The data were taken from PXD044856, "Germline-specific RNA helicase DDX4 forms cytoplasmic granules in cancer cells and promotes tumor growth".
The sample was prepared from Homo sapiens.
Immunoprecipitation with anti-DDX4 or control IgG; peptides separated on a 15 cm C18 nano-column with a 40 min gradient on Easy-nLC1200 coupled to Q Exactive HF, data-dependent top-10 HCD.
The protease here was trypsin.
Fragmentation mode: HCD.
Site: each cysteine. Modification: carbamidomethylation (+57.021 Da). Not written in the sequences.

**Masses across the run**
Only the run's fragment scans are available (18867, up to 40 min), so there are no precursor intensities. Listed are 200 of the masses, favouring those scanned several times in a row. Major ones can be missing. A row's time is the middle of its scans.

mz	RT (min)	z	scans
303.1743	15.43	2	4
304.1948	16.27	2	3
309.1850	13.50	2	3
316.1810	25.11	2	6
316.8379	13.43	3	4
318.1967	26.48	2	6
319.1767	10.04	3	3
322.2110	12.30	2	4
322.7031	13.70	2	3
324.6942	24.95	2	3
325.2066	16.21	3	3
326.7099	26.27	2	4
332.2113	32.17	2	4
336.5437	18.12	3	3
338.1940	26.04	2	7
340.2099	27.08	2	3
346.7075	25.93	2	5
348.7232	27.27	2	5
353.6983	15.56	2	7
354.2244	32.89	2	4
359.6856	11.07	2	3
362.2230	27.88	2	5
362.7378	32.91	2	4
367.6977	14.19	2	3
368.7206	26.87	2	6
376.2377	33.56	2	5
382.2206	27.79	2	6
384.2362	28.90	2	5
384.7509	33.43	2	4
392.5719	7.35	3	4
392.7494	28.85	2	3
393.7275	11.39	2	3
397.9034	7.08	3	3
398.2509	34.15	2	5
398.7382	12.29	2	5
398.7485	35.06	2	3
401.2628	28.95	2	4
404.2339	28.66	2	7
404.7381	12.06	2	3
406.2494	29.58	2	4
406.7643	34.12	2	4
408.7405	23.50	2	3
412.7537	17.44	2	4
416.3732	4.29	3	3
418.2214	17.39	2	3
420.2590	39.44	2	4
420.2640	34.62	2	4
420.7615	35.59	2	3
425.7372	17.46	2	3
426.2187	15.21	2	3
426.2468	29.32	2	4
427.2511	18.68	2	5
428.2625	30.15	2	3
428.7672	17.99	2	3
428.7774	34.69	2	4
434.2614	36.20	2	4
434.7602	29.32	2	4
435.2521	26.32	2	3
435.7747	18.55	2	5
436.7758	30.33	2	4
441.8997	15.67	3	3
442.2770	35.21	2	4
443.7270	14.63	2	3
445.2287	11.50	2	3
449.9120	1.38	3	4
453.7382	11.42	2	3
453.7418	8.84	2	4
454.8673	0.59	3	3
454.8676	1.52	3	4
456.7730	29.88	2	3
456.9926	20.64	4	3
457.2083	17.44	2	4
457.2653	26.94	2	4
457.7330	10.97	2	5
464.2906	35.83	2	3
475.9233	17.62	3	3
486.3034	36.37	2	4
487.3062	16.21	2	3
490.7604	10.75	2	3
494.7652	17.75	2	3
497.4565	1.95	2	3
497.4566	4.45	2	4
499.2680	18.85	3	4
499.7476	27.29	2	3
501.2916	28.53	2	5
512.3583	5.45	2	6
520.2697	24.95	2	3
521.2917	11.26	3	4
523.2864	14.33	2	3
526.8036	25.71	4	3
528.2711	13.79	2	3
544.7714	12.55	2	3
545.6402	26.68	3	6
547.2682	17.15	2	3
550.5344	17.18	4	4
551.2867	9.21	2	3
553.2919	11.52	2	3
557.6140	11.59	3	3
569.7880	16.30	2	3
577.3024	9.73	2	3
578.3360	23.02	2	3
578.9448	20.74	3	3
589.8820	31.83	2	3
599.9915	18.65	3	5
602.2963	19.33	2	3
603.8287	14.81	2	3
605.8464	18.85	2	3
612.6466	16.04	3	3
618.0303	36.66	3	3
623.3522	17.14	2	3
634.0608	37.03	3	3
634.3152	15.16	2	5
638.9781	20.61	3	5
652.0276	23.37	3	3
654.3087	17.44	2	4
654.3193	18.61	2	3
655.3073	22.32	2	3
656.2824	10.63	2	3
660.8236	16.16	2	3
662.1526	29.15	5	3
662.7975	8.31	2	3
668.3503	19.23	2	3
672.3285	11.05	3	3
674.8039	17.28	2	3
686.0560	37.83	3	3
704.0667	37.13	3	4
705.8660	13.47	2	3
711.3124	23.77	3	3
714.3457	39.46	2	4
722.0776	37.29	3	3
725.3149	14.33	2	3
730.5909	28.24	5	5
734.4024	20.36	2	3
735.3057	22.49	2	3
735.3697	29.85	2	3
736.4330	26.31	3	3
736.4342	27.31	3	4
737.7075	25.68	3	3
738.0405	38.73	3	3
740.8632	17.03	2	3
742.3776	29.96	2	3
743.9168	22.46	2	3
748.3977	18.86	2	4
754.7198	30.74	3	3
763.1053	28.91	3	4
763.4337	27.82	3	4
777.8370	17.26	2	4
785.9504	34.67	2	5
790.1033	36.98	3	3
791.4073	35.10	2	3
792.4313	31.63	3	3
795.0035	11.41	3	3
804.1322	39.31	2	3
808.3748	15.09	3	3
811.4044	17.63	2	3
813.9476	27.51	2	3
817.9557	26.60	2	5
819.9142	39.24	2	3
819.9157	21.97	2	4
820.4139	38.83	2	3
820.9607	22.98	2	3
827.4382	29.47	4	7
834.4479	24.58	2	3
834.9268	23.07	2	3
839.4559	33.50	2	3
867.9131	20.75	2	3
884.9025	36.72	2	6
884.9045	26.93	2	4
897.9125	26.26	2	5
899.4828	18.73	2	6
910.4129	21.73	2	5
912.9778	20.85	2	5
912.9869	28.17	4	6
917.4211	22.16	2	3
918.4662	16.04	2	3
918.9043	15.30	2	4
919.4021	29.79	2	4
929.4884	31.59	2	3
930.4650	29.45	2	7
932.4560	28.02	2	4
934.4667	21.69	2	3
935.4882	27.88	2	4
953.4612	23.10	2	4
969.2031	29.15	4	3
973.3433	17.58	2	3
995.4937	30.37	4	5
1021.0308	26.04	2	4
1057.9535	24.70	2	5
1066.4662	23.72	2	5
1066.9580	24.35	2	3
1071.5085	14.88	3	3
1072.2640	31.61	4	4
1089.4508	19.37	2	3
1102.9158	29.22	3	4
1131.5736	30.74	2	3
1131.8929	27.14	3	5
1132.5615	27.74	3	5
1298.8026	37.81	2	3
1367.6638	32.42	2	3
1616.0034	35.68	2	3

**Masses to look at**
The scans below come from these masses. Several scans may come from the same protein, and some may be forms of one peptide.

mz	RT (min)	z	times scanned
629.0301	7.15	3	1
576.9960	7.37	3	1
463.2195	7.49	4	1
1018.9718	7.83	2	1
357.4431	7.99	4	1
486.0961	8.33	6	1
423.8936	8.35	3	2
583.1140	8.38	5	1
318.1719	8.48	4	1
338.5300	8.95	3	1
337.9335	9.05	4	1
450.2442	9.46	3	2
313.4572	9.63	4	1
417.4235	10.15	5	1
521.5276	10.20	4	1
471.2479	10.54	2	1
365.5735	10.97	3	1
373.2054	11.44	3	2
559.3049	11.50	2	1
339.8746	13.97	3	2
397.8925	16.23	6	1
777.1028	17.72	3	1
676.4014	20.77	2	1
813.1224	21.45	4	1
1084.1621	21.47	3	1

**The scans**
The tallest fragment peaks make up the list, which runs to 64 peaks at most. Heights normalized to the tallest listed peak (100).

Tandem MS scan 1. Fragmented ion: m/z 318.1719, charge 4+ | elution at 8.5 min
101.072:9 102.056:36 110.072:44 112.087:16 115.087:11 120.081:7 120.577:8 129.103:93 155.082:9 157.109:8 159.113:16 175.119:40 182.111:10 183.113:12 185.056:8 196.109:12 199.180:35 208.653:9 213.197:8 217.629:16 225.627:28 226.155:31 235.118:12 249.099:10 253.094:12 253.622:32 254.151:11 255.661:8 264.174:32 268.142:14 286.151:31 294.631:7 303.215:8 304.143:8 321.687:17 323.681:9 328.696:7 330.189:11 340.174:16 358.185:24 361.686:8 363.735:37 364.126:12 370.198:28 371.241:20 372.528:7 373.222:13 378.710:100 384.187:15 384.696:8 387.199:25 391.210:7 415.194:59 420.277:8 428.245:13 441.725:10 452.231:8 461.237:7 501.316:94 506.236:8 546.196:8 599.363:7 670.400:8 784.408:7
Labelled peaks:
* 175.119 = y1
* 371.241 = y3
* 264.174 = y4++
* 321.687 = y5++
* 378.710 = y6++
* 428.245 = y7++
* 286.151 = b2
* 415.194 = b3
* 157.109 = y1-H2O
* 255.661 = y4-NH3++
* 370.198 = y6-NH3++
* 268.142 = b2-H2O
* 387.199 = a3
* 102.056 = Imm-E
* 112.087 = Imm-R-NH3
Peptide candidates: {"REEVNDRPVR": "near certain, 99%"}

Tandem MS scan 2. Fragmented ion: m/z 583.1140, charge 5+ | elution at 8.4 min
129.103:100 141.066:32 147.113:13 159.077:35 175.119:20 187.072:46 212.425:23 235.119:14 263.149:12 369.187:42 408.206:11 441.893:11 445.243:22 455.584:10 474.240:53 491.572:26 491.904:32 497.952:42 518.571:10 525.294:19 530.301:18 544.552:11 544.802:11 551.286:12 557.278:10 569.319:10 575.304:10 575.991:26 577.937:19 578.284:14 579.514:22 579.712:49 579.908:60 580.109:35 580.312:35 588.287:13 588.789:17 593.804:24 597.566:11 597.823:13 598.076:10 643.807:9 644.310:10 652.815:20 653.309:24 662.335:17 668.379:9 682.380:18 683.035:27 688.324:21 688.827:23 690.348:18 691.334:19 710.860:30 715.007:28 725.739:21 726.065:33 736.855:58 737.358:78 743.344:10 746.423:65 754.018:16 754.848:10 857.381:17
Labelled peaks:
* 175.119 = y1
* 525.294 = y4
* 263.149 = y4++
* 737.358 = y6
* 369.187 = y6++
* 593.804 = y10++
* 662.335 = y11++
* 441.893 = y11+++
* 710.860 = y12++
* 474.240 = y12+++
* 682.380 = b11++
* 746.423 = b12++
* 497.952 = b12+++
* 530.301 = b13+++
* 575.991 = b14+++
* 683.035 = b17+++
* 725.739 = b18+++
* 575.304 = b9-H2O++
* 579.514 = precursor-H2O^5
* 579.712 = precursor-NH3^5
* 579.908 = precursor-NH3^5 13C
* 580.109 = precursor-NH3^5 13C2
* 580.312 = precursor-NH3^5 13C3
Peptide candidates: {"REERPENKKPVKPHSSFKPDNHVR": "very likely, 90%"}

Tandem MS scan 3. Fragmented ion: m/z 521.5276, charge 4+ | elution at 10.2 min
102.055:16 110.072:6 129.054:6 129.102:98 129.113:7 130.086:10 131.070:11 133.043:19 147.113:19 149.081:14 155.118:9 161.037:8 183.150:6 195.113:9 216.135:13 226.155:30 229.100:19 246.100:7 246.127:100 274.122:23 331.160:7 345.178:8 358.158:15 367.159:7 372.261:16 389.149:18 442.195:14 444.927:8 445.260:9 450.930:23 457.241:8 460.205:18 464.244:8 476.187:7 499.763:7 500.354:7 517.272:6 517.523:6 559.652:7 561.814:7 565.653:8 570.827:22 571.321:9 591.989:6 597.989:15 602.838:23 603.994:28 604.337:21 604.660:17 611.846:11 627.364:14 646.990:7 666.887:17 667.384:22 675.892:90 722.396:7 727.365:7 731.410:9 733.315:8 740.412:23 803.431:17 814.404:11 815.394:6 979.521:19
Labelled peaks:
* 147.113 = y1
* 372.261 = y3
* 500.354 = y4
* 570.827 = y9++
* 627.364 = y10++
* 675.892 = y11++
* 450.930 = y11+++
* 740.412 = y12++
* 565.653 = y14+++
* 603.994 = y15+++
* 274.122 = b2
* 389.149 = b3
* 733.315 = b6
* 367.159 = b6++
* 129.102 = y1-H2O
* 130.086 = y1-NH3
* 561.814 = y9-H2O++
* 666.887 = y11-H2O++
* 667.384 = y11-NH3++
* 731.410 = y12-H2O++
* 358.158 = b6-H2O++
* 133.043 = a1
* 246.127 = a2
* 517.272 = precursor-NH3++++
* 216.135 = internal-SK
* 226.155 = internal-KP
* 331.160 = internal-DSK
* 345.178 = internal-SKE
* 460.205 = internal-DSKE
* 102.055 = Imm-E
* 129.113 = Imm-R
* 517.523 = precursor-NH3++++ 13C
Peptide candidates: {"CIDSKEPIERPEEKPKK": "near certain, 99%"}

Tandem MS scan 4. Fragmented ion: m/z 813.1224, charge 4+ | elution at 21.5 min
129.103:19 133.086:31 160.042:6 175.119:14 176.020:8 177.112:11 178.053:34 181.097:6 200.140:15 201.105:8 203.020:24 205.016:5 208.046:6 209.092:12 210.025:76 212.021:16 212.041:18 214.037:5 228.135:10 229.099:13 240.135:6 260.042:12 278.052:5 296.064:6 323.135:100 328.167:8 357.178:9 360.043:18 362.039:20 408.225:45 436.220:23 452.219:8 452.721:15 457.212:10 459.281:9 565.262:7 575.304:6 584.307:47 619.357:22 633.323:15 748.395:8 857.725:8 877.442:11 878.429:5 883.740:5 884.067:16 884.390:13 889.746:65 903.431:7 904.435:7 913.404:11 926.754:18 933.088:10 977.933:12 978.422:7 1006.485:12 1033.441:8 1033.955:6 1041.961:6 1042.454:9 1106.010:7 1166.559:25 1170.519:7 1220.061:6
Labelled peaks:
* 175.119 = y1
* 619.357 = y5
* 748.395 = y6
* 877.442 = y7
* 1006.485 = y8
* 913.404 = y15++
* 977.933 = y16++
* 1041.961 = y17++
* 1106.010 = y18++
* 1170.519 = y19++
* 1220.061 = y20++
* 889.746 = y22+++
* 1033.441 = y17-NH3++
* 209.092 = b2-H2O
* 323.135 = b3-H2O
* 436.220 = b4-H2O
* 565.262 = b5-H2O
* 328.167 = internal-PMV
* 357.178 = internal-NLE
* 457.212 = internal-EPMV
* 1042.454 = y17++ 13C
Peptide candidates: {"EPNLEPMVEKQESENSCNKEEEPVFTR": "very likely, 90%"}

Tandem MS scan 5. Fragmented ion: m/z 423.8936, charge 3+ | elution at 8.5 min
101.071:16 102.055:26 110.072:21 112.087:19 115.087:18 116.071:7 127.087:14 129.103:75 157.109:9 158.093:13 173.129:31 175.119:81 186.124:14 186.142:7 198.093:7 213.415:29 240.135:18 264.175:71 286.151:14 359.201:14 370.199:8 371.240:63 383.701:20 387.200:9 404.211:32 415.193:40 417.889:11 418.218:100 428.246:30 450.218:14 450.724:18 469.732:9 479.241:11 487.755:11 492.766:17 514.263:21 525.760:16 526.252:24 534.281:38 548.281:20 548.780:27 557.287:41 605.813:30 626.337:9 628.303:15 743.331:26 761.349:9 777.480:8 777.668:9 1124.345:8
Same neutral mass as scan 1, at another charge and at about the same time. Shared peaks include scan 1's b2, b3, y1, y3, y4++ and y7++.
Labelled peaks:
* 175.119 = y1
* 371.240 = y3
* 186.124 = y3++
* 264.175 = y4++
* 428.246 = y7++
* 492.766 = y8++
* 557.287 = y9++
* 286.151 = b2
* 415.193 = b3
* 514.263 = b4
* 628.303 = b5
* 743.331 = b6
* 450.218 = b7++
* 548.281 = b9++
* 157.109 = y1-H2O
* 158.093 = y1-NH3
* 370.199 = y6-NH3++
* 548.780 = y9-NH3++
* 387.200 = a3
* 417.889 = precursor-H2O+++
* 418.218 = precursor-NH3+++
* 102.055 = Imm-E
* 112.087 = Imm-R-NH3
Peptide candidates: {"REEVNDRPVR": "near certain, 99%"}

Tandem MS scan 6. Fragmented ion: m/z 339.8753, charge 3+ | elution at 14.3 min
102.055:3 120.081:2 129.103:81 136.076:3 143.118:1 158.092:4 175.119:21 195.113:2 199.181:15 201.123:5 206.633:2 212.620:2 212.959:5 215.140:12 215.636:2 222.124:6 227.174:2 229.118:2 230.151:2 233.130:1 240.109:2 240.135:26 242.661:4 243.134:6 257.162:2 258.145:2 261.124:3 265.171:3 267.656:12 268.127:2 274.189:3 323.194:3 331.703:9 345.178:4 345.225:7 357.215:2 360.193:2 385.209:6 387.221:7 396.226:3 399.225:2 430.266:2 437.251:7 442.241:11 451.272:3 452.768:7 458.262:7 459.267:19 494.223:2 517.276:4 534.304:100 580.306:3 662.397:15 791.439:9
Labelled peaks:
* 175.119 = y1
* 274.189 = y2
* 437.251 = y3
* 534.304 = y4
* 267.656 = y4++
* 662.397 = y5
* 331.703 = y5++
* 791.439 = y6
* 396.226 = y6++
* 452.768 = y7++
* 227.174 = b2
* 242.661 = b4++
* 158.092 = y1-NH3
* 257.162 = y2-NH3
* 517.276 = y4-NH3
* 323.194 = y5-NH3++
* 387.221 = y6-H2O++
* 199.181 = a2
* 215.140 = internal-LE-CO
* 230.151 = internal-EK-CO
* 233.130 = internal-PY-CO
* 240.135 = internal-EK-H2O
* 243.134 = internal-LE
* 258.145 = internal-EK
* 261.124 = internal-PY
* 360.193 = internal-PYV
* 102.055 = Imm-E
* 136.076 = Imm-Y
Peptide candidates: {"LLEKPYVR": "near certain, 99%"}

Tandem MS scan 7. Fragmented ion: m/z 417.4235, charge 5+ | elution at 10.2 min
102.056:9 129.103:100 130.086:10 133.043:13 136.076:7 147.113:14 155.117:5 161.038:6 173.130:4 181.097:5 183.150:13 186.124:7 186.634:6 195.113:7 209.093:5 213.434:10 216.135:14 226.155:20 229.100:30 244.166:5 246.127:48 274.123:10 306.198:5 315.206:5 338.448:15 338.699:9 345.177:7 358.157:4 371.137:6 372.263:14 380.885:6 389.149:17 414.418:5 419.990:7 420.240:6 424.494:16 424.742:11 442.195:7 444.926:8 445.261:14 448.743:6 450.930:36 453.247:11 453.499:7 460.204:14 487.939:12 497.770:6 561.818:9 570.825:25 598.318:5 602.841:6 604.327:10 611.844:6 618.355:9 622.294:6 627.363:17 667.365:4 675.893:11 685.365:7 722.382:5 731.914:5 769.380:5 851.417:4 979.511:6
Same neutral mass as scan 3, in a different charge state and at about the same time. Shared peaks include that scan's b2, b3, y1, y3, y9++, y10++, y11++ and y11+++.
Labelled peaks:
* 147.113 = y1
* 372.263 = y3
* 186.634 = y3++
* 315.206 = y5++
* 570.825 = y9++
* 380.885 = y9+++
* 627.363 = y10++
* 675.893 = y11++
* 450.930 = y11+++
* 274.123 = b2
* 389.149 = b3
* 129.103 = y1-H2O
* 130.086 = y1-NH3
* 306.198 = y5-H2O++
* 561.818 = y9-H2O++
* 618.355 = y10-H2O++
* 371.137 = b3-H2O
* 358.157 = b6-H2O++
* 133.043 = a1
* 246.127 = a2
* 345.177 = internal-SKE
* 460.204 = internal-DSKE
* 722.382 = internal-PIERPE
* 102.056 = Imm-E
Peptide candidates: {"CIDSKEPIERPEEKPKK": "near certain, 99%"}

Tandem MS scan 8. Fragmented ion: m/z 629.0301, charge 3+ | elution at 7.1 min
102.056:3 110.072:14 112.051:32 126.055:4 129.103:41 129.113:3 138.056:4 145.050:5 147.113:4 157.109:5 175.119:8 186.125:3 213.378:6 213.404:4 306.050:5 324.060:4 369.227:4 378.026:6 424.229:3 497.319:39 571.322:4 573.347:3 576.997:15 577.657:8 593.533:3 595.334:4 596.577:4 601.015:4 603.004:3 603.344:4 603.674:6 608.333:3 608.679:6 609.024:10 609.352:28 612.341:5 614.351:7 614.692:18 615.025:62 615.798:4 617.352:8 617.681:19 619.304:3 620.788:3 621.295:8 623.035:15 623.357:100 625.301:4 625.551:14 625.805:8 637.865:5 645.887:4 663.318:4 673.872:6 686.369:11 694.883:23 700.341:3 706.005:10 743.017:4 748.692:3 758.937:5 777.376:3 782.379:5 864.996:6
Labelled peaks:
* 175.119 = y1
* 369.227 = y3
* 497.319 = y4
* 612.341 = y5
* 864.996 = y14++
* 576.997 = y14+++
* 573.347 = b9++
* 694.883 = b11++
* 758.937 = b12++
* 157.109 = y1-H2O
* 686.369 = b11-NH3++
* 129.113 = a1
* 623.035 = precursor-H2O+++
* 623.357 = precursor-NH3+++
Peptide candidates: {"RQRPTRPPRQDKPPR": "very likely, 90%"}

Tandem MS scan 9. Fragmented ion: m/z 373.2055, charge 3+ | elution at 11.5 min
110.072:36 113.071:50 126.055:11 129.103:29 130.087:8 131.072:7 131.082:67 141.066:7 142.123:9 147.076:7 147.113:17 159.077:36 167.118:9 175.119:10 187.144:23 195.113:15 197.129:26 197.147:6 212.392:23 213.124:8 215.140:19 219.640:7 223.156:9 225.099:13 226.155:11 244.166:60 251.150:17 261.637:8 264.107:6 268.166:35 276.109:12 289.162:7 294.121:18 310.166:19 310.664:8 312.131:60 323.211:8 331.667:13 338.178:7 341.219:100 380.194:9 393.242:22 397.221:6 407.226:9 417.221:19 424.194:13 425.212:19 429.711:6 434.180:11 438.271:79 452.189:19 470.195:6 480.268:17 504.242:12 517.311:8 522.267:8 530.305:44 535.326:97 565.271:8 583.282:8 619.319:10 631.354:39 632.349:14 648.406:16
Labelled peaks:
* 147.113 = y1
* 244.166 = y2
* 341.219 = y3
* 438.271 = y4
* 219.640 = y4++
* 535.326 = y5
* 268.166 = y5++
* 648.406 = y6
* 393.242 = y7++
* 480.268 = y9++
* 159.077 = b2
* 470.195 = b5
* 583.282 = b6
* 129.103 = y1-H2O
* 130.087 = y1-NH3
* 226.155 = y2-H2O
* 323.211 = y3-H2O
* 141.066 = b2-H2O
* 452.189 = b5-H2O
* 565.271 = b6-H2O
* 331.667 = b7-H2O++
* 380.194 = b8-H2O++
* 131.082 = a2
* 167.118 = internal-PP-CO
* 195.113 = internal-PP
* 223.156 = internal-HL-CO
* 225.099 = internal-SH
* 251.150 = internal-HL
* 294.121 = internal-SSH-H2O
* 312.131 = internal-SSH
* 425.212 = internal-SSHL
* 110.072 = Imm-H
Peptide candidates: {"GTSSHLPPPPK": "near certain, 99%"}

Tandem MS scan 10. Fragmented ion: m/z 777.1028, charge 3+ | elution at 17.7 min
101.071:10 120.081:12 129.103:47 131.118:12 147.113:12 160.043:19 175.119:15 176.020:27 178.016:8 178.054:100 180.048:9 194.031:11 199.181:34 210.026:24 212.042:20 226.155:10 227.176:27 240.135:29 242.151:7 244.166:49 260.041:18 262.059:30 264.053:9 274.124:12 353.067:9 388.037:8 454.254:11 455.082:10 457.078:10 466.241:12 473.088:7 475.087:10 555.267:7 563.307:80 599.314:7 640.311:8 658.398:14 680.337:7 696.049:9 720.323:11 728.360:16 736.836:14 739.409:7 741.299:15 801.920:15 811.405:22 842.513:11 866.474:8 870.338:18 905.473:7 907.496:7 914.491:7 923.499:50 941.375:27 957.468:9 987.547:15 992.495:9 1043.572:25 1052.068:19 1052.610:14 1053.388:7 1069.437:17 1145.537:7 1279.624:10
Compared with scan 6, this peptide measures about 1311.68 Da heavier. The peaks in common include that scan's b2. Moved by the same mass, divided by the ion's charge: scan 6's y4++ to 923.499 (y16++ here), y5++ to 987.547 (y17++ here), y6++ to 1052.068 (y18++ here).
Labelled peaks:
* 147.113 = y1
* 244.166 = y2
* 658.398 = y6
* 923.499 = y16++
* 987.547 = y17++
* 1052.068 = y18++
* 739.409 = y19+++
* 227.176 = b2
* 1043.572 = b18++
* 129.103 = y1-H2O
* 226.155 = y2-H2O
* 914.491 = y16-H2O++
* 199.181 = a2
* 120.081 = Imm-F
Peptide candidates: {"LLEKPYVRDDDKAKPGFLPK": "very likely, 90%"}

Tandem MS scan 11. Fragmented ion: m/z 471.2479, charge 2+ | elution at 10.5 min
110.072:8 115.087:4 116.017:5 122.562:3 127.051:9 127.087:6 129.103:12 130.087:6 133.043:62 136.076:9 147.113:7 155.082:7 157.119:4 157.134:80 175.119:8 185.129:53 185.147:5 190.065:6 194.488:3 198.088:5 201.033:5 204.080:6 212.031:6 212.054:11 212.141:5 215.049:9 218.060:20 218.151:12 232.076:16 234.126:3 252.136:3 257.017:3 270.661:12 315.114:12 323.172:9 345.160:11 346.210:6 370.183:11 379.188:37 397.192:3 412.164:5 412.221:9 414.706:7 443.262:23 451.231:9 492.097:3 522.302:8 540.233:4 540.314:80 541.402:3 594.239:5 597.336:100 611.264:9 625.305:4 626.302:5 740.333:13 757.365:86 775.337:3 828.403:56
Labelled peaks:
* 147.113 = y1
* 218.151 = y2
* 346.210 = y3
* 443.262 = y4
* 540.314 = y5
* 270.661 = y5++
* 597.336 = y6
* 757.365 = y7
* 379.188 = y7++
* 828.403 = y8
* 414.706 = y8++
* 185.129 = b2
* 345.160 = b3
* 129.103 = y1-H2O
* 130.087 = y1-NH3
* 740.333 = y7-NH3
* 157.134 = a2
* 127.087 = internal-GP-CO
* 155.082 = internal-GP
* 190.065 = internal-CG-CO
* 204.080 = internal-AC-CO
* 218.060 = internal-CG
* 232.076 = internal-AC
* 252.136 = internal-GPP
* 315.114 = internal-CGP
* 323.172 = internal-PPQ
* 412.164 = internal-CGPP
* 133.043 = Imm-C(cam)
Peptide candidates: {"IACGPPQAK": "near certain, 99%"}

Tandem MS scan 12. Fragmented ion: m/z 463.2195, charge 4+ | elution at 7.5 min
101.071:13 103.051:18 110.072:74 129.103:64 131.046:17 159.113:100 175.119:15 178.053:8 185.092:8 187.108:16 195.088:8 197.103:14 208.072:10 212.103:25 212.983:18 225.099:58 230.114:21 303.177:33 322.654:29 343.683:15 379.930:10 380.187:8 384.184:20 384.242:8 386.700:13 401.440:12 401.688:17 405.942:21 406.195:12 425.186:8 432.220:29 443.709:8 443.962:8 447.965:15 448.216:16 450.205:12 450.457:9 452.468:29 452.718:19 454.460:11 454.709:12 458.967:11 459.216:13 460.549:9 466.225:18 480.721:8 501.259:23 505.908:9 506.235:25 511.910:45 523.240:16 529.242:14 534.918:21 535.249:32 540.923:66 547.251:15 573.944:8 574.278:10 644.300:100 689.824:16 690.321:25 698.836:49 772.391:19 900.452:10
Labelled peaks:
* 175.119 = y1
* 303.177 = y2
* 432.220 = y3
* 547.251 = y4
* 644.300 = y5
* 322.654 = y5++
* 772.391 = y6
* 386.700 = y6++
* 900.452 = y7
* 501.259 = y8++
* 380.187 = y9+++
* 698.836 = y12++
* 466.225 = y12+++
* 511.910 = y13+++
* 384.184 = y13++++
* 540.923 = y14+++
* 405.942 = y14++++
* 573.944 = y15+++
* 131.046 = b1
* 230.114 = b2
* 425.186 = b8++
* 529.242 = y4-H2O
* 689.824 = y12-H2O++
* 690.321 = y12-NH3++
* 212.103 = b2-H2O
* 103.051 = a1
* 458.967 = precursor-NH3++++
* 159.113 = internal-VS-CO
* 187.108 = internal-VS
* 195.088 = internal-HG
* 197.103 = internal-SH-CO
* 225.099 = internal-SH
* 101.071 = Imm-Q
* 110.072 = Imm-H
* 406.195 = y14++++ 13C
* 459.216 = precursor-NH3++++ 13C
* 574.278 = y15+++ 13C
Peptide candidates: {"[Carbamyl]-SVSHGSNHTQKPDEQR": "very likely, 85%"}

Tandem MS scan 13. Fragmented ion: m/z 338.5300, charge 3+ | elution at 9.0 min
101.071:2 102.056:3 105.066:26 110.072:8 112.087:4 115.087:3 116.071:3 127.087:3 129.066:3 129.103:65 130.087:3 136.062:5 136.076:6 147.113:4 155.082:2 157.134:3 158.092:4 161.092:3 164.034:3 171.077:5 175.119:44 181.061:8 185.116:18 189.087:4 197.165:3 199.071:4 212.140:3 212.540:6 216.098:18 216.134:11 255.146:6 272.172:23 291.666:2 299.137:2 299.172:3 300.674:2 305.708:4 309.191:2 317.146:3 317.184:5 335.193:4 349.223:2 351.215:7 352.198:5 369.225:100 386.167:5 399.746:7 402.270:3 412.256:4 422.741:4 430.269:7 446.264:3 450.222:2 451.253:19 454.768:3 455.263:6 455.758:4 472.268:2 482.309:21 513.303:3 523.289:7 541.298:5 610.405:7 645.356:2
Labelled peaks:
* 175.119 = y1
* 272.172 = y2
* 369.225 = y3
* 185.116 = y3++
* 482.309 = y4
* 610.405 = y5
* 305.708 = y5++
* 349.223 = y6++
* 399.746 = y7++
* 216.098 = b2
* 317.146 = b3
* 645.356 = b6
* 158.092 = y1-NH3
* 255.146 = y2-NH3
* 351.215 = y3-H2O
* 352.198 = y3-NH3
* 454.768 = y8-H2O++
* 455.263 = y8-NH3++
* 199.071 = b2-NH3
* 299.137 = b3-H2O
* 386.167 = b4-H2O
* 161.092 = internal-TS-CO
* 171.077 = internal-TS-H2O
* 189.087 = internal-TS
* 216.134 = internal-SK
* 299.172 = internal-TSK-H2O
* 317.184 = internal-TSK
* 430.269 = internal-TSKL
* 101.071 = Imm-Q
* 112.087 = Imm-R-NH3
Peptide candidates: {"SQTSKLPPR": "near certain, 99%"}

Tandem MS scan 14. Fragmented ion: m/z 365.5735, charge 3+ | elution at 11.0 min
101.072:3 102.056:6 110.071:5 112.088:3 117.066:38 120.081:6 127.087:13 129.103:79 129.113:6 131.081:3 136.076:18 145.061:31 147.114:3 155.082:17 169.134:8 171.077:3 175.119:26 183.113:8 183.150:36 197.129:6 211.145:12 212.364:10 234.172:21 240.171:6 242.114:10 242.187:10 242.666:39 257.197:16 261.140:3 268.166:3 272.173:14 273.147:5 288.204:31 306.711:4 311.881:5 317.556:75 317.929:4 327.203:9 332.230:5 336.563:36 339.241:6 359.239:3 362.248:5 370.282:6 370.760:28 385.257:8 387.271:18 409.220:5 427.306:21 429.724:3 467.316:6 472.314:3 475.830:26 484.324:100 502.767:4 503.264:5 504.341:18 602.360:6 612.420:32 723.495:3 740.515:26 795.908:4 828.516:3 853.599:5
Labelled peaks:
* 175.119 = y1
* 288.204 = y2
* 387.271 = y3
* 484.324 = y4
* 242.666 = y4++
* 612.420 = y5
* 306.711 = y5++
* 740.515 = y6
* 370.760 = y6++
* 853.599 = y7
* 427.306 = y7++
* 475.830 = y8++
* 317.556 = y8+++
* 504.341 = y9++
* 336.563 = y9+++
* 145.061 = b2
* 242.114 = b3
* 723.495 = y6-NH3
* 362.248 = y6-NH3++
* 467.316 = y8-NH3++
* 117.066 = a2
* 127.087 = internal-GP-CO
* 155.082 = internal-GP
* 169.134 = internal-PV-CO
* 183.150 = internal-PI-CO
* 197.129 = internal-PV
* 211.145 = internal-PI
* 242.187 = internal-IK
* 257.197 = internal-KK
* 268.166 = internal-GPI
* 339.241 = internal-PIK
* 370.282 = internal-IKK
* 112.088 = Imm-R-NH3
* 129.113 = Imm-R
Peptide candidates: {"SGPIKKPVLR": "near certain, 99%"}

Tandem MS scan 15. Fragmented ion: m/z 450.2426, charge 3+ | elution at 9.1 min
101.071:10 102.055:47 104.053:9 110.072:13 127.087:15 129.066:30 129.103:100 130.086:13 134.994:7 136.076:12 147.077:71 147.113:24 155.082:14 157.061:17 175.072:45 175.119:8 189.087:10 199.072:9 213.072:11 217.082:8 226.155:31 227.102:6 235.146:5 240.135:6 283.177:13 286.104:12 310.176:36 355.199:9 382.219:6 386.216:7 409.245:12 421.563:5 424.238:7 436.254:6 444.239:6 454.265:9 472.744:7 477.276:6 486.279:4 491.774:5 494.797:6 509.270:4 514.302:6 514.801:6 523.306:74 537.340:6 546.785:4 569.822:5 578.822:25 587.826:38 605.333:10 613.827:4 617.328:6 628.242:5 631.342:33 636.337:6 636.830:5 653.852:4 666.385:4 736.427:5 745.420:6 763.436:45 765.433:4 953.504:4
Labelled peaks:
* 147.113 = y1
* 310.176 = y2
* 409.245 = y3
* 537.340 = y4
* 666.385 = y5
* 763.436 = y6
* 382.219 = y6++
* 494.797 = y8++
* 523.306 = y9++
* 587.826 = y10++
* 631.342 = y11++
* 175.072 = b2
* 129.103 = y1-H2O
* 130.086 = y1-NH3
* 745.420 = y6-H2O
* 486.279 = y8-NH3++
* 514.302 = y9-H2O++
* 578.822 = y10-H2O++
* 157.061 = b2-H2O
* 286.104 = b3-H2O
* 147.077 = a2
* 444.239 = precursor-H2O+++
* 127.087 = internal-GP-CO
* 155.082 = internal-GP
* 189.087 = internal-SE-CO
* 199.072 = internal-SE-H2O
* 217.082 = internal-SE
* 226.155 = internal-PK
* 227.102 = internal-PE
* 283.177 = internal-GPK
* 355.199 = internal-KPE
* 454.265 = internal-PEKV
* 617.328 = internal-PEKVY
* 102.055 = Imm-E
* 136.076 = Imm-Y
* 514.801 = y9-H2O++ 13C
Peptide candidates: {"SSEGPKPEKVYK": "near certain, 99%"}

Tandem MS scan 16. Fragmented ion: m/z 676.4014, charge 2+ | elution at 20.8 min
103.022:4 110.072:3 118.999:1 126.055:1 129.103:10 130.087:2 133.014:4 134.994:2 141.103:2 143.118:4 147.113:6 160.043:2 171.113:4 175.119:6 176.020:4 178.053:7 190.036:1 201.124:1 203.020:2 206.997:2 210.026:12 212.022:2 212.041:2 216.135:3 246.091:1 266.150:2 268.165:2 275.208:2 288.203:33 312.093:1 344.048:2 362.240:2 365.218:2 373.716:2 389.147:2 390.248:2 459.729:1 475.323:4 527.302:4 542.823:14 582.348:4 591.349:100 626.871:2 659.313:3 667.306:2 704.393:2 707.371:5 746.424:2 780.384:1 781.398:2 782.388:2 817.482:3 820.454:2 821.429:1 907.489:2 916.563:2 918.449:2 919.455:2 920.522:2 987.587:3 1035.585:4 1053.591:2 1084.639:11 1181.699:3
Labelled peaks:
* 147.113 = y1
* 275.208 = y2
* 362.240 = y3
* 475.323 = y4
* 704.393 = y6
* 817.482 = y7
* 987.587 = y9
* 1084.639 = y10
* 542.823 = y10++
* 1181.699 = y11
* 591.349 = y11++
* 626.871 = y12++
* 171.113 = b2
* 268.165 = b3
* 365.218 = b4
* 129.103 = y1-H2O
* 130.087 = y1-NH3
* 582.348 = y11-H2O++
* 143.118 = a2
* 201.124 = internal-IS
* 216.135 = internal-SK
* 266.150 = internal-APP
Peptide candidates: {"VAPPAVLNDISKK": "near certain, 99%"}

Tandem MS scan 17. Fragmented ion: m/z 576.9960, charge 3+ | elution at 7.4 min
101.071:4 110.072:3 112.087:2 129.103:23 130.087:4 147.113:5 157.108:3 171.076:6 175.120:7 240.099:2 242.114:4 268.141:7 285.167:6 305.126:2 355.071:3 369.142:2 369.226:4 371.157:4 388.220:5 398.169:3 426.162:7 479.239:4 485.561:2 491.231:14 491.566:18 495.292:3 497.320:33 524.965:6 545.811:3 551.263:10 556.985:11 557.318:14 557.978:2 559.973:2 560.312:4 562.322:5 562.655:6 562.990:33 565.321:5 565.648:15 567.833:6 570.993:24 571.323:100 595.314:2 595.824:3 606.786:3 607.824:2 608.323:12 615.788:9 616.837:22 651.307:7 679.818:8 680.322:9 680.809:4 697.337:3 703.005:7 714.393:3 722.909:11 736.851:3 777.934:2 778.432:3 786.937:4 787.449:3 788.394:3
Relative to scan 8, the neutral mass is about 156.10 Da lighter. Shared peaks include scan 8's y1, y3 and y4. Shifted by that mass, divided by the ion's charge: that scan's b9++ to 495.292 (b8++ here), b11++ to 616.837 (b10++ here).
Labelled peaks:
* 175.120 = y1
* 369.226 = y3
* 497.320 = y4
* 545.811 = y9++
* 722.909 = y12++
* 285.167 = b2
* 495.292 = b8++
* 616.837 = b10++
* 777.934 = b13++
* 157.108 = y1-H2O
* 714.393 = y12-NH3++
* 268.141 = b2-NH3
* 607.824 = b10-H2O++
* 608.323 = b10-NH3++
* 101.071 = a1
* 570.993 = precursor-H2O+++
* 571.323 = precursor-NH3+++
* 112.087 = Imm-R-NH3
* 778.432 = b13++ 13C
Peptide candidates: {"QRPTRPPRQDKPPR": "very likely, 90%"}

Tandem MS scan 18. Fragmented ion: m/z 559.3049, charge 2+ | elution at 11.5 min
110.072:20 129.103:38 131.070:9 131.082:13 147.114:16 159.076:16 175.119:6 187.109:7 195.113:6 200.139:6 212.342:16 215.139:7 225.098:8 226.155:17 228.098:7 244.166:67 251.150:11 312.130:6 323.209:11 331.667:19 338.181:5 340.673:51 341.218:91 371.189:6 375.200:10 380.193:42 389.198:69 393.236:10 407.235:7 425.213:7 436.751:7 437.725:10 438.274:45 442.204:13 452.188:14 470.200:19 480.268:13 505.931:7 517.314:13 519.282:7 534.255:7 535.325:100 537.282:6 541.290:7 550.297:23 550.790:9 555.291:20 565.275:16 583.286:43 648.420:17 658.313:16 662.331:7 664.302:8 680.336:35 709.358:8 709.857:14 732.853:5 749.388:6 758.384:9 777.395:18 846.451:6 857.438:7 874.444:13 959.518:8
The same neutral mass as scan 9, at another charge and at about the same time. Recurring here: that scan's y1, y2, y3, y4, y5, y6, y7++ and y9++.
Labelled peaks:
* 147.114 = y1
* 244.166 = y2
* 341.218 = y3
* 438.274 = y4
* 535.325 = y5
* 648.420 = y6
* 393.236 = y7++
* 436.751 = y8++
* 959.518 = y9
* 480.268 = y9++
* 159.076 = b2
* 470.200 = b5
* 583.286 = b6
* 680.336 = b7
* 340.673 = b7++
* 777.395 = b8
* 389.198 = b8++
* 874.444 = b9
* 437.725 = b9++
* 129.103 = y1-H2O
* 226.155 = y2-H2O
* 323.209 = y3-H2O
* 228.098 = b3-H2O
* 452.188 = b5-H2O
* 565.275 = b6-H2O
* 662.331 = b7-H2O
* 331.667 = b7-H2O++
* 380.193 = b8-H2O++
* 131.082 = a2
* 442.204 = a5
* 555.291 = a6
* 846.451 = a9
* 550.297 = precursor-H2O++
* 550.790 = precursor-NH3++
* 195.113 = internal-PP
* 225.098 = internal-SH
* 251.150 = internal-HL
* 312.130 = internal-SSH
* 338.181 = internal-SHL
* 425.213 = internal-SSHL
* 110.072 = Imm-H
Peptide candidates: {"GTSSHLPPPPK": "near certain, 99%"}

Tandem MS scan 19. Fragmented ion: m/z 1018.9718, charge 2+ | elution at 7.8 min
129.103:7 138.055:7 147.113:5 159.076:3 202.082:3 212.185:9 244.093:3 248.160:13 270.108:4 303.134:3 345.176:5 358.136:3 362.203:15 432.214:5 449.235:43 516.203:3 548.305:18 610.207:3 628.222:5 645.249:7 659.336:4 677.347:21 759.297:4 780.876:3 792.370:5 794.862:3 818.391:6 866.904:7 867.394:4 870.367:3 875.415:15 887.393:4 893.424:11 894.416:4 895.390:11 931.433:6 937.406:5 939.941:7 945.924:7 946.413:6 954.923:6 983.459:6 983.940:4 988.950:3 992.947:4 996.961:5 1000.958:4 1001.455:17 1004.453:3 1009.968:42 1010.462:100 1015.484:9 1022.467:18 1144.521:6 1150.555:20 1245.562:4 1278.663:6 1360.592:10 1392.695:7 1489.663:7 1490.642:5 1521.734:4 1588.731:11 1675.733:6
Labelled peaks:
* 147.113 = y1
* 248.160 = y2
* 362.203 = y3
* 449.235 = y4
* 548.305 = y5
* 677.347 = y6
* 792.370 = y7
* 893.424 = y8
* 1022.467 = y9
* 1150.555 = y10
* 1278.663 = y11
* 1392.695 = y12
* 1521.734 = y13
* 818.391 = y14++
* 875.415 = y15++
* 939.941 = y16++
* 983.459 = y17++
* 159.076 = b2
* 516.203 = b5
* 645.249 = b6
* 759.297 = b7
* 887.393 = b8
* 1015.484 = b9
* 1144.521 = b10
* 1245.562 = b11
* 1360.592 = b12
* 1489.663 = b13
* 1588.731 = b14
* 794.862 = b14++
* 1675.733 = b15
* 895.390 = b16++
* 945.924 = b17++
* 129.103 = y1-H2O
* 345.176 = y3-NH3
* 432.214 = y4-NH3
* 659.336 = y6-H2O
* 1004.453 = y9-H2O
* 866.904 = y15-NH3++
* 931.433 = y16-NH3++
* 270.108 = b3-H2O
* 628.222 = b6-NH3
* 870.367 = b8-NH3
* 937.406 = b17-NH3++
* 1009.968 = precursor-H2O++
* 1010.462 = precursor-NH3++
* 202.082 = internal-SN
* 244.093 = internal-EN
* 358.136 = internal-ENN
Peptide candidates: {"ASENNENKKETDEVSNTK": "near certain, 99%"}

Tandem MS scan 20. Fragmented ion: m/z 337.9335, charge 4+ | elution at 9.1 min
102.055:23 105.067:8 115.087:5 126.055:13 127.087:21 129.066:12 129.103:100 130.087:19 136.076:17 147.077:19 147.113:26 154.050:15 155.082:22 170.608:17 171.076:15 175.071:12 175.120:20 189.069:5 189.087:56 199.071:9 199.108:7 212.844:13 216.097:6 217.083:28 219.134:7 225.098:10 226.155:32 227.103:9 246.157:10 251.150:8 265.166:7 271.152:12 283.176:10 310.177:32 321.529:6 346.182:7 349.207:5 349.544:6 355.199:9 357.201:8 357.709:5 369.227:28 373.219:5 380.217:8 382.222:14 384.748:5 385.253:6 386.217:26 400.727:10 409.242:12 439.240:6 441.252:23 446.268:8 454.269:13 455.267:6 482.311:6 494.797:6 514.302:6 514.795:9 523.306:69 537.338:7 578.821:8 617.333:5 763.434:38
The same neutral mass as scan 15, in a different charge state and at about the same time. Recurring here: that scan's y1, y2, y3, y4, y6, y6++, y8++ and y9++.
Labelled peaks:
* 147.113 = y1
* 310.177 = y2
* 409.242 = y3
* 537.338 = y4
* 763.434 = y6
* 382.222 = y6++
* 446.268 = y7++
* 494.797 = y8++
* 523.306 = y9++
* 349.207 = y9+++
* 175.071 = b2
* 129.103 = y1-H2O
* 130.087 = y1-NH3
* 373.219 = y6-H2O++
* 514.302 = y9-H2O++
* 514.795 = y9-NH3++
* 578.821 = y10-H2O++
* 147.077 = a2
* 283.176 = internal-GPK
* 355.199 = internal-KPE
* 454.269 = internal-PEKV
* 617.333 = internal-PEKVY
* 102.055 = Imm-E
* 136.076 = Imm-Y
* 349.544 = y9+++ 13C
Peptide candidates: {"SSEGPKPEKVYK": "near certain, 99%"}

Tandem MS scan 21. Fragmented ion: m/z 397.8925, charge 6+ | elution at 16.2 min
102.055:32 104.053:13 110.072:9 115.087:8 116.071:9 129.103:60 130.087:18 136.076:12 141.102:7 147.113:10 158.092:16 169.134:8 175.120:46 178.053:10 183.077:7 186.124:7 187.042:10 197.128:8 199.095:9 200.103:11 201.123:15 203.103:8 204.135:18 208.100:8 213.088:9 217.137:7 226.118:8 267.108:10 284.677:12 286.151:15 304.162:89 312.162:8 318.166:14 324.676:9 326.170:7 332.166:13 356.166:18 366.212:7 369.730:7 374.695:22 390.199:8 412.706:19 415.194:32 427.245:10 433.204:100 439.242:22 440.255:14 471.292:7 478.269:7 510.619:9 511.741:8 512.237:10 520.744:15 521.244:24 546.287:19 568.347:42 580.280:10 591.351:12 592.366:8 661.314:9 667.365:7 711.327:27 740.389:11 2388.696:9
Labelled peaks:
* 147.113 = y1
* 204.135 = y2
* 471.292 = y5
* 568.347 = y6
* 284.677 = y6++
* 667.365 = y12++
* 478.269 = y13+++
* 510.619 = y14+++
* 200.103 = b2
* 427.245 = b8++
* 129.103 = y1-H2O
* 130.087 = y1-NH3
* 186.124 = y2-H2O
* 183.077 = b2-NH3
* 102.055 = Imm-E
* 110.072 = Imm-H
Peptide candidates: {"AQKLPDLSPVENKEHKPGPIGK": "very likely, 90%"}
Further peaks fit a co-eluting peptide: NKHEAMITDLEER, 4+, precursor 397.20. Ions: y1 175.120, y2 304.162, y3 433.204, y4 546.287, b5 580.280, y5 661.314, b6 711.327

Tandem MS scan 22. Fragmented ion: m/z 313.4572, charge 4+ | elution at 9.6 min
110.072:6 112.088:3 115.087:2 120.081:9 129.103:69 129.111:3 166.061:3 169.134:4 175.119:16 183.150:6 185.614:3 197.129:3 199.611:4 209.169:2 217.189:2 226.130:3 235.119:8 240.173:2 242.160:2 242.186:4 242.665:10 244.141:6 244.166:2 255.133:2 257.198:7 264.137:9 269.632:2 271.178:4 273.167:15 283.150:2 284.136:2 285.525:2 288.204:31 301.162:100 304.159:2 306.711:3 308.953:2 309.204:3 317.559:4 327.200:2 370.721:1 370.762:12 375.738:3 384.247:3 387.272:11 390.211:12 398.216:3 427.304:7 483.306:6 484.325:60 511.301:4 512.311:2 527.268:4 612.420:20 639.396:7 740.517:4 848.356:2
Against scan 14, this peptide measures about 156.10 Da heavier. Shared peaks include scan 14's y4, y4++, y5, y5++, y6, y6++, y7++ and y8+++. Shifted by that mass: scan 14's b2 to 301.162 (b3 here), b3 to 398.216 (b4 here).
Labelled peaks:
* 175.119 = y1
* 288.204 = y2
* 387.272 = y3
* 484.325 = y4
* 242.665 = y4++
* 612.420 = y5
* 306.711 = y5++
* 740.517 = y6
* 370.762 = y6++
* 427.304 = y7++
* 317.559 = y8+++
* 244.141 = b2
* 301.162 = b3
* 398.216 = b4
* 199.611 = b4++
* 511.301 = b5
* 639.396 = b6
* 384.247 = b7++
* 271.178 = y2-NH3
* 226.130 = b2-H2O
* 283.150 = b3-H2O
* 284.136 = b3-NH3
* 375.738 = b7-NH3++
* 129.111 = a1
* 273.167 = a3
* 483.306 = a5
* 308.953 = precursor-H2O++++
* 309.204 = precursor-NH3++++
* 169.134 = internal-PV-CO
* 197.129 = internal-PV
* 242.186 = internal-IK
* 257.198 = internal-KK
* 112.088 = Imm-R-NH3
Peptide candidates: {"RSGPIKKPVLR": "near certain, 99%"}

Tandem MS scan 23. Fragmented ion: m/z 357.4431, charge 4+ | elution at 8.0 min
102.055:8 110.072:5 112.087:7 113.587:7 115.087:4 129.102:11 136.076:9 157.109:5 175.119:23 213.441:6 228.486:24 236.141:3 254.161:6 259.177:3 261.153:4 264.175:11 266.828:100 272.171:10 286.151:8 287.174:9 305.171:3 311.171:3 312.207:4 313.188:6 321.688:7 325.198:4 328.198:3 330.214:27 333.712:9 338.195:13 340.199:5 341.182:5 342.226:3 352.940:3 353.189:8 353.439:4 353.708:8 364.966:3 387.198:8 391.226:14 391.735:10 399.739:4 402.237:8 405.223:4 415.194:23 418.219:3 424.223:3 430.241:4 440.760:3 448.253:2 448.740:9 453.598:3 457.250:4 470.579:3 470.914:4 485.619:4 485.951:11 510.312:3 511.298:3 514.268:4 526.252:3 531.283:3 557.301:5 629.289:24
Relative to scan 5, this peptide measures about 157.08 Da heavier. The peaks in common include that scan's b2, b3, b4 and y1.
Labelled peaks:
* 175.119 = y1
* 264.175 = y4++
* 342.226 = y5++
* 228.486 = y5+++
* 399.739 = y6++
* 266.828 = y6+++
* 457.250 = y7++
* 305.171 = y7+++
* 338.195 = y8+++
* 424.223 = y10+++
* 286.151 = b2
* 415.194 = b3
* 514.268 = b4
* 629.289 = b5
* 418.219 = b10+++
* 157.109 = y1-H2O
* 510.312 = y4-NH3
* 333.712 = y5-NH3++
* 391.226 = y6-NH3++
* 448.253 = y7-H2O++
* 448.740 = y7-NH3++
* 387.198 = a3
* 352.940 = precursor-H2O++++
* 353.189 = precursor-NH3++++
* 254.161 = internal-RP
* 102.055 = Imm-E
* 112.087 = Imm-R-NH3
* 353.439 = precursor-NH3++++ 13C
Peptide candidates: {"REEVN[Deamidated]DRPVRR": "near certain, 99%"}

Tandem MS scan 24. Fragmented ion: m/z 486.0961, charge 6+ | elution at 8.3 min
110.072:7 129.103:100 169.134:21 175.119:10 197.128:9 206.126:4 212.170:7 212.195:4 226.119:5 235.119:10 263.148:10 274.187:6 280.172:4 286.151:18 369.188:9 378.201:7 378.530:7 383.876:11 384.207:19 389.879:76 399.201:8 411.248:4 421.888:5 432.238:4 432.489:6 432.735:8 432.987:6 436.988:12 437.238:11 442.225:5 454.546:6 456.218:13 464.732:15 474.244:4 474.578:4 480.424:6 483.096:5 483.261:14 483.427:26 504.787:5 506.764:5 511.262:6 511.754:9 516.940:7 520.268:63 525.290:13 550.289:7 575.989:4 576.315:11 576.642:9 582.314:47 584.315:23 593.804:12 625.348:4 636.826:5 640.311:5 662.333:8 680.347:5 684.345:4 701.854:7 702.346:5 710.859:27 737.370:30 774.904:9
The same neutral mass as scan 2, in a different charge state and at about the same time. The peaks in common include that scan's y4, y4++, y6, y6++, y10++, y11++, y12++ and y12+++.
Labelled peaks:
* 175.119 = y1
* 274.187 = y2
* 411.248 = y3
* 206.126 = y3++
* 525.290 = y4
* 263.148 = y4++
* 640.311 = y5
* 737.370 = y6
* 369.188 = y6++
* 506.764 = y8++
* 550.289 = y9++
* 593.804 = y10++
* 662.333 = y11++
* 710.859 = y12++
* 474.244 = y12+++
* 774.904 = y13++
* 516.940 = y13+++
* 582.314 = y15+++
* 286.151 = b2
* 399.201 = b6++
* 456.218 = b7++
* 520.268 = b8++
* 584.315 = b9++
* 389.879 = b9+++
* 575.989 = b14+++
* 701.854 = y12-H2O++
* 702.346 = y12-NH3++
* 511.262 = b8-H2O++
* 511.754 = b8-NH3++
* 483.096 = precursor-H2O^6
* 483.261 = precursor-NH3^6
* 169.134 = internal-PV-CO
* 197.128 = internal-PV
* 235.119 = internal-PH
* 684.345 = internal-PHSSFK
* 110.072 = Imm-H
* 474.578 = y12+++ 13C
* 483.427 = precursor-NH3^6 13C
Peptide candidates: {"REERPENKKPVKPHSSFKPDNHVR": "near certain, 99%"}

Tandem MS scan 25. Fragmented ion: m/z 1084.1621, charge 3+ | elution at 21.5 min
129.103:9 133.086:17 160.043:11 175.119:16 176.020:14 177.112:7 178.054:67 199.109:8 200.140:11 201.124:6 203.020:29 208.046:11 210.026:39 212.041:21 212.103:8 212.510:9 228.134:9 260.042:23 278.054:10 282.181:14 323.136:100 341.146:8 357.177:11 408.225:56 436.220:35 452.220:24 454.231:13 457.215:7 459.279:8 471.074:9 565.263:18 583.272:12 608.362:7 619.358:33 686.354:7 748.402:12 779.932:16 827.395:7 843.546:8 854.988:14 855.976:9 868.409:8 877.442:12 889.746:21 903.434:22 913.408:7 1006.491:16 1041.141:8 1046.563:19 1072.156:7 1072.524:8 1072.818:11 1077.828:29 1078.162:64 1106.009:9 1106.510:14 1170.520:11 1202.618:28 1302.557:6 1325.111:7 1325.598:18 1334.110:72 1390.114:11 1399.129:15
Labelled peaks:
* 175.119 = y1
* 619.358 = y5
* 748.402 = y6
* 877.442 = y7
* 1006.491 = y8
* 913.408 = y15++
* 1106.009 = y18++
* 1170.520 = y19++
* 1334.110 = y22++
* 341.146 = b3
* 454.231 = b4
* 583.272 = b5
* 1325.111 = y22-H2O++
* 1325.598 = y22-NH3++
* 1390.114 = y23-NH3++
* 323.136 = b3-H2O
* 436.220 = b4-H2O
* 565.263 = b5-H2O
* 199.109 = a2
* 1077.828 = precursor-H2O+++
* 1078.162 = precursor-NH3+++
* 200.140 = internal-NL-CO
* 212.103 = internal-PN
* 228.134 = internal-NL
* 357.177 = internal-NLE
* 457.215 = internal-EPMV
* 1106.510 = y18++ 13C
Peptide candidates: {"EPNLEPMVEKQESENSCNKEEEPVFTR at M+1": "very likely, 90%"}

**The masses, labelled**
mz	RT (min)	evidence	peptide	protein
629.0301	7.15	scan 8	RQRPTRPPRQDKPPR	PRRC2C
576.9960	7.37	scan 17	QRPTRPPRQDKPPR	PRRC2C
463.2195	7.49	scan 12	[Carbamyl]-SVSHGSNHTQKPDEQR	PRRC2C
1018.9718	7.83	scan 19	ASENNENKKETDEVSNTK	PRRC2C
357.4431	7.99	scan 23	REEVN[Deamidated]DRPVRR	PRRC2C
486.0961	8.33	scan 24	REERPENKKPVKPHSSFKPDNHVR	PRRC2C
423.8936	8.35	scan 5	REEVNDRPVR	PRRC2C
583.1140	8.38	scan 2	REERPENKKPVKPHSSFKPDNHVR	PRRC2C
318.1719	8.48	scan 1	REEVNDRPVR	PRRC2C
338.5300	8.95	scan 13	SQTSKLPPR	PRRC2C
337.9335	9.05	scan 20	SSEGPKPEKVYK	PRRC2C
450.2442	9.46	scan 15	SSEGPKPEKVYK	PRRC2C
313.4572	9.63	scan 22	RSGPIKKPVLR	PRRC2C
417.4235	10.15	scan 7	CIDSKEPIERPEEKPKK	PRRC2C
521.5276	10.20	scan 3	CIDSKEPIERPEEKPKK	PRRC2C
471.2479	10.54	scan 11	IACGPPQAK	PRRC2C
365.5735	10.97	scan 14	SGPIKKPVLR	PRRC2C
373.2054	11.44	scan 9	GTSSHLPPPPK	PRRC2C
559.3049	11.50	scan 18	GTSSHLPPPPK	PRRC2C
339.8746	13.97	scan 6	LLEKPYVR	PRRC2C
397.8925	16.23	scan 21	AQKLPDLSPVENKEHKPGPIGK	PRRC2C
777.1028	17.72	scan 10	LLEKPYVRDDDKAKPGFLPK	PRRC2C
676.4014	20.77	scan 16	VAPPAVLNDISKK	PRRC2C
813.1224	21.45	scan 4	EPNLEPMVEKQESENSCNKEEEPVFTR	PRRC2C
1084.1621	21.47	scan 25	EPNLEPMVEKQESENSCNKEEEPVFTR at M+1	PRRC2C

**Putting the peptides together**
- Scans 1, 2, 3, 4, 5, 6, 7, 8, 9, 10, 11, 12, 13, 14, 15, 16, 17, 18, 19, 20, 21, 22, 23, 24 and 25: 19 peptides of Protein PRRC2C (PRRC2C, Q9Y520). These scans cover residues 221-229, 357-374, 401-411, 604-630, 924-939, 953-969, 975-986, 1002-1022, 1289-1312, 1317-1336, 1422-1436, 1720-1728, 1996-2008 and 2098-2119 of its 2896 residues.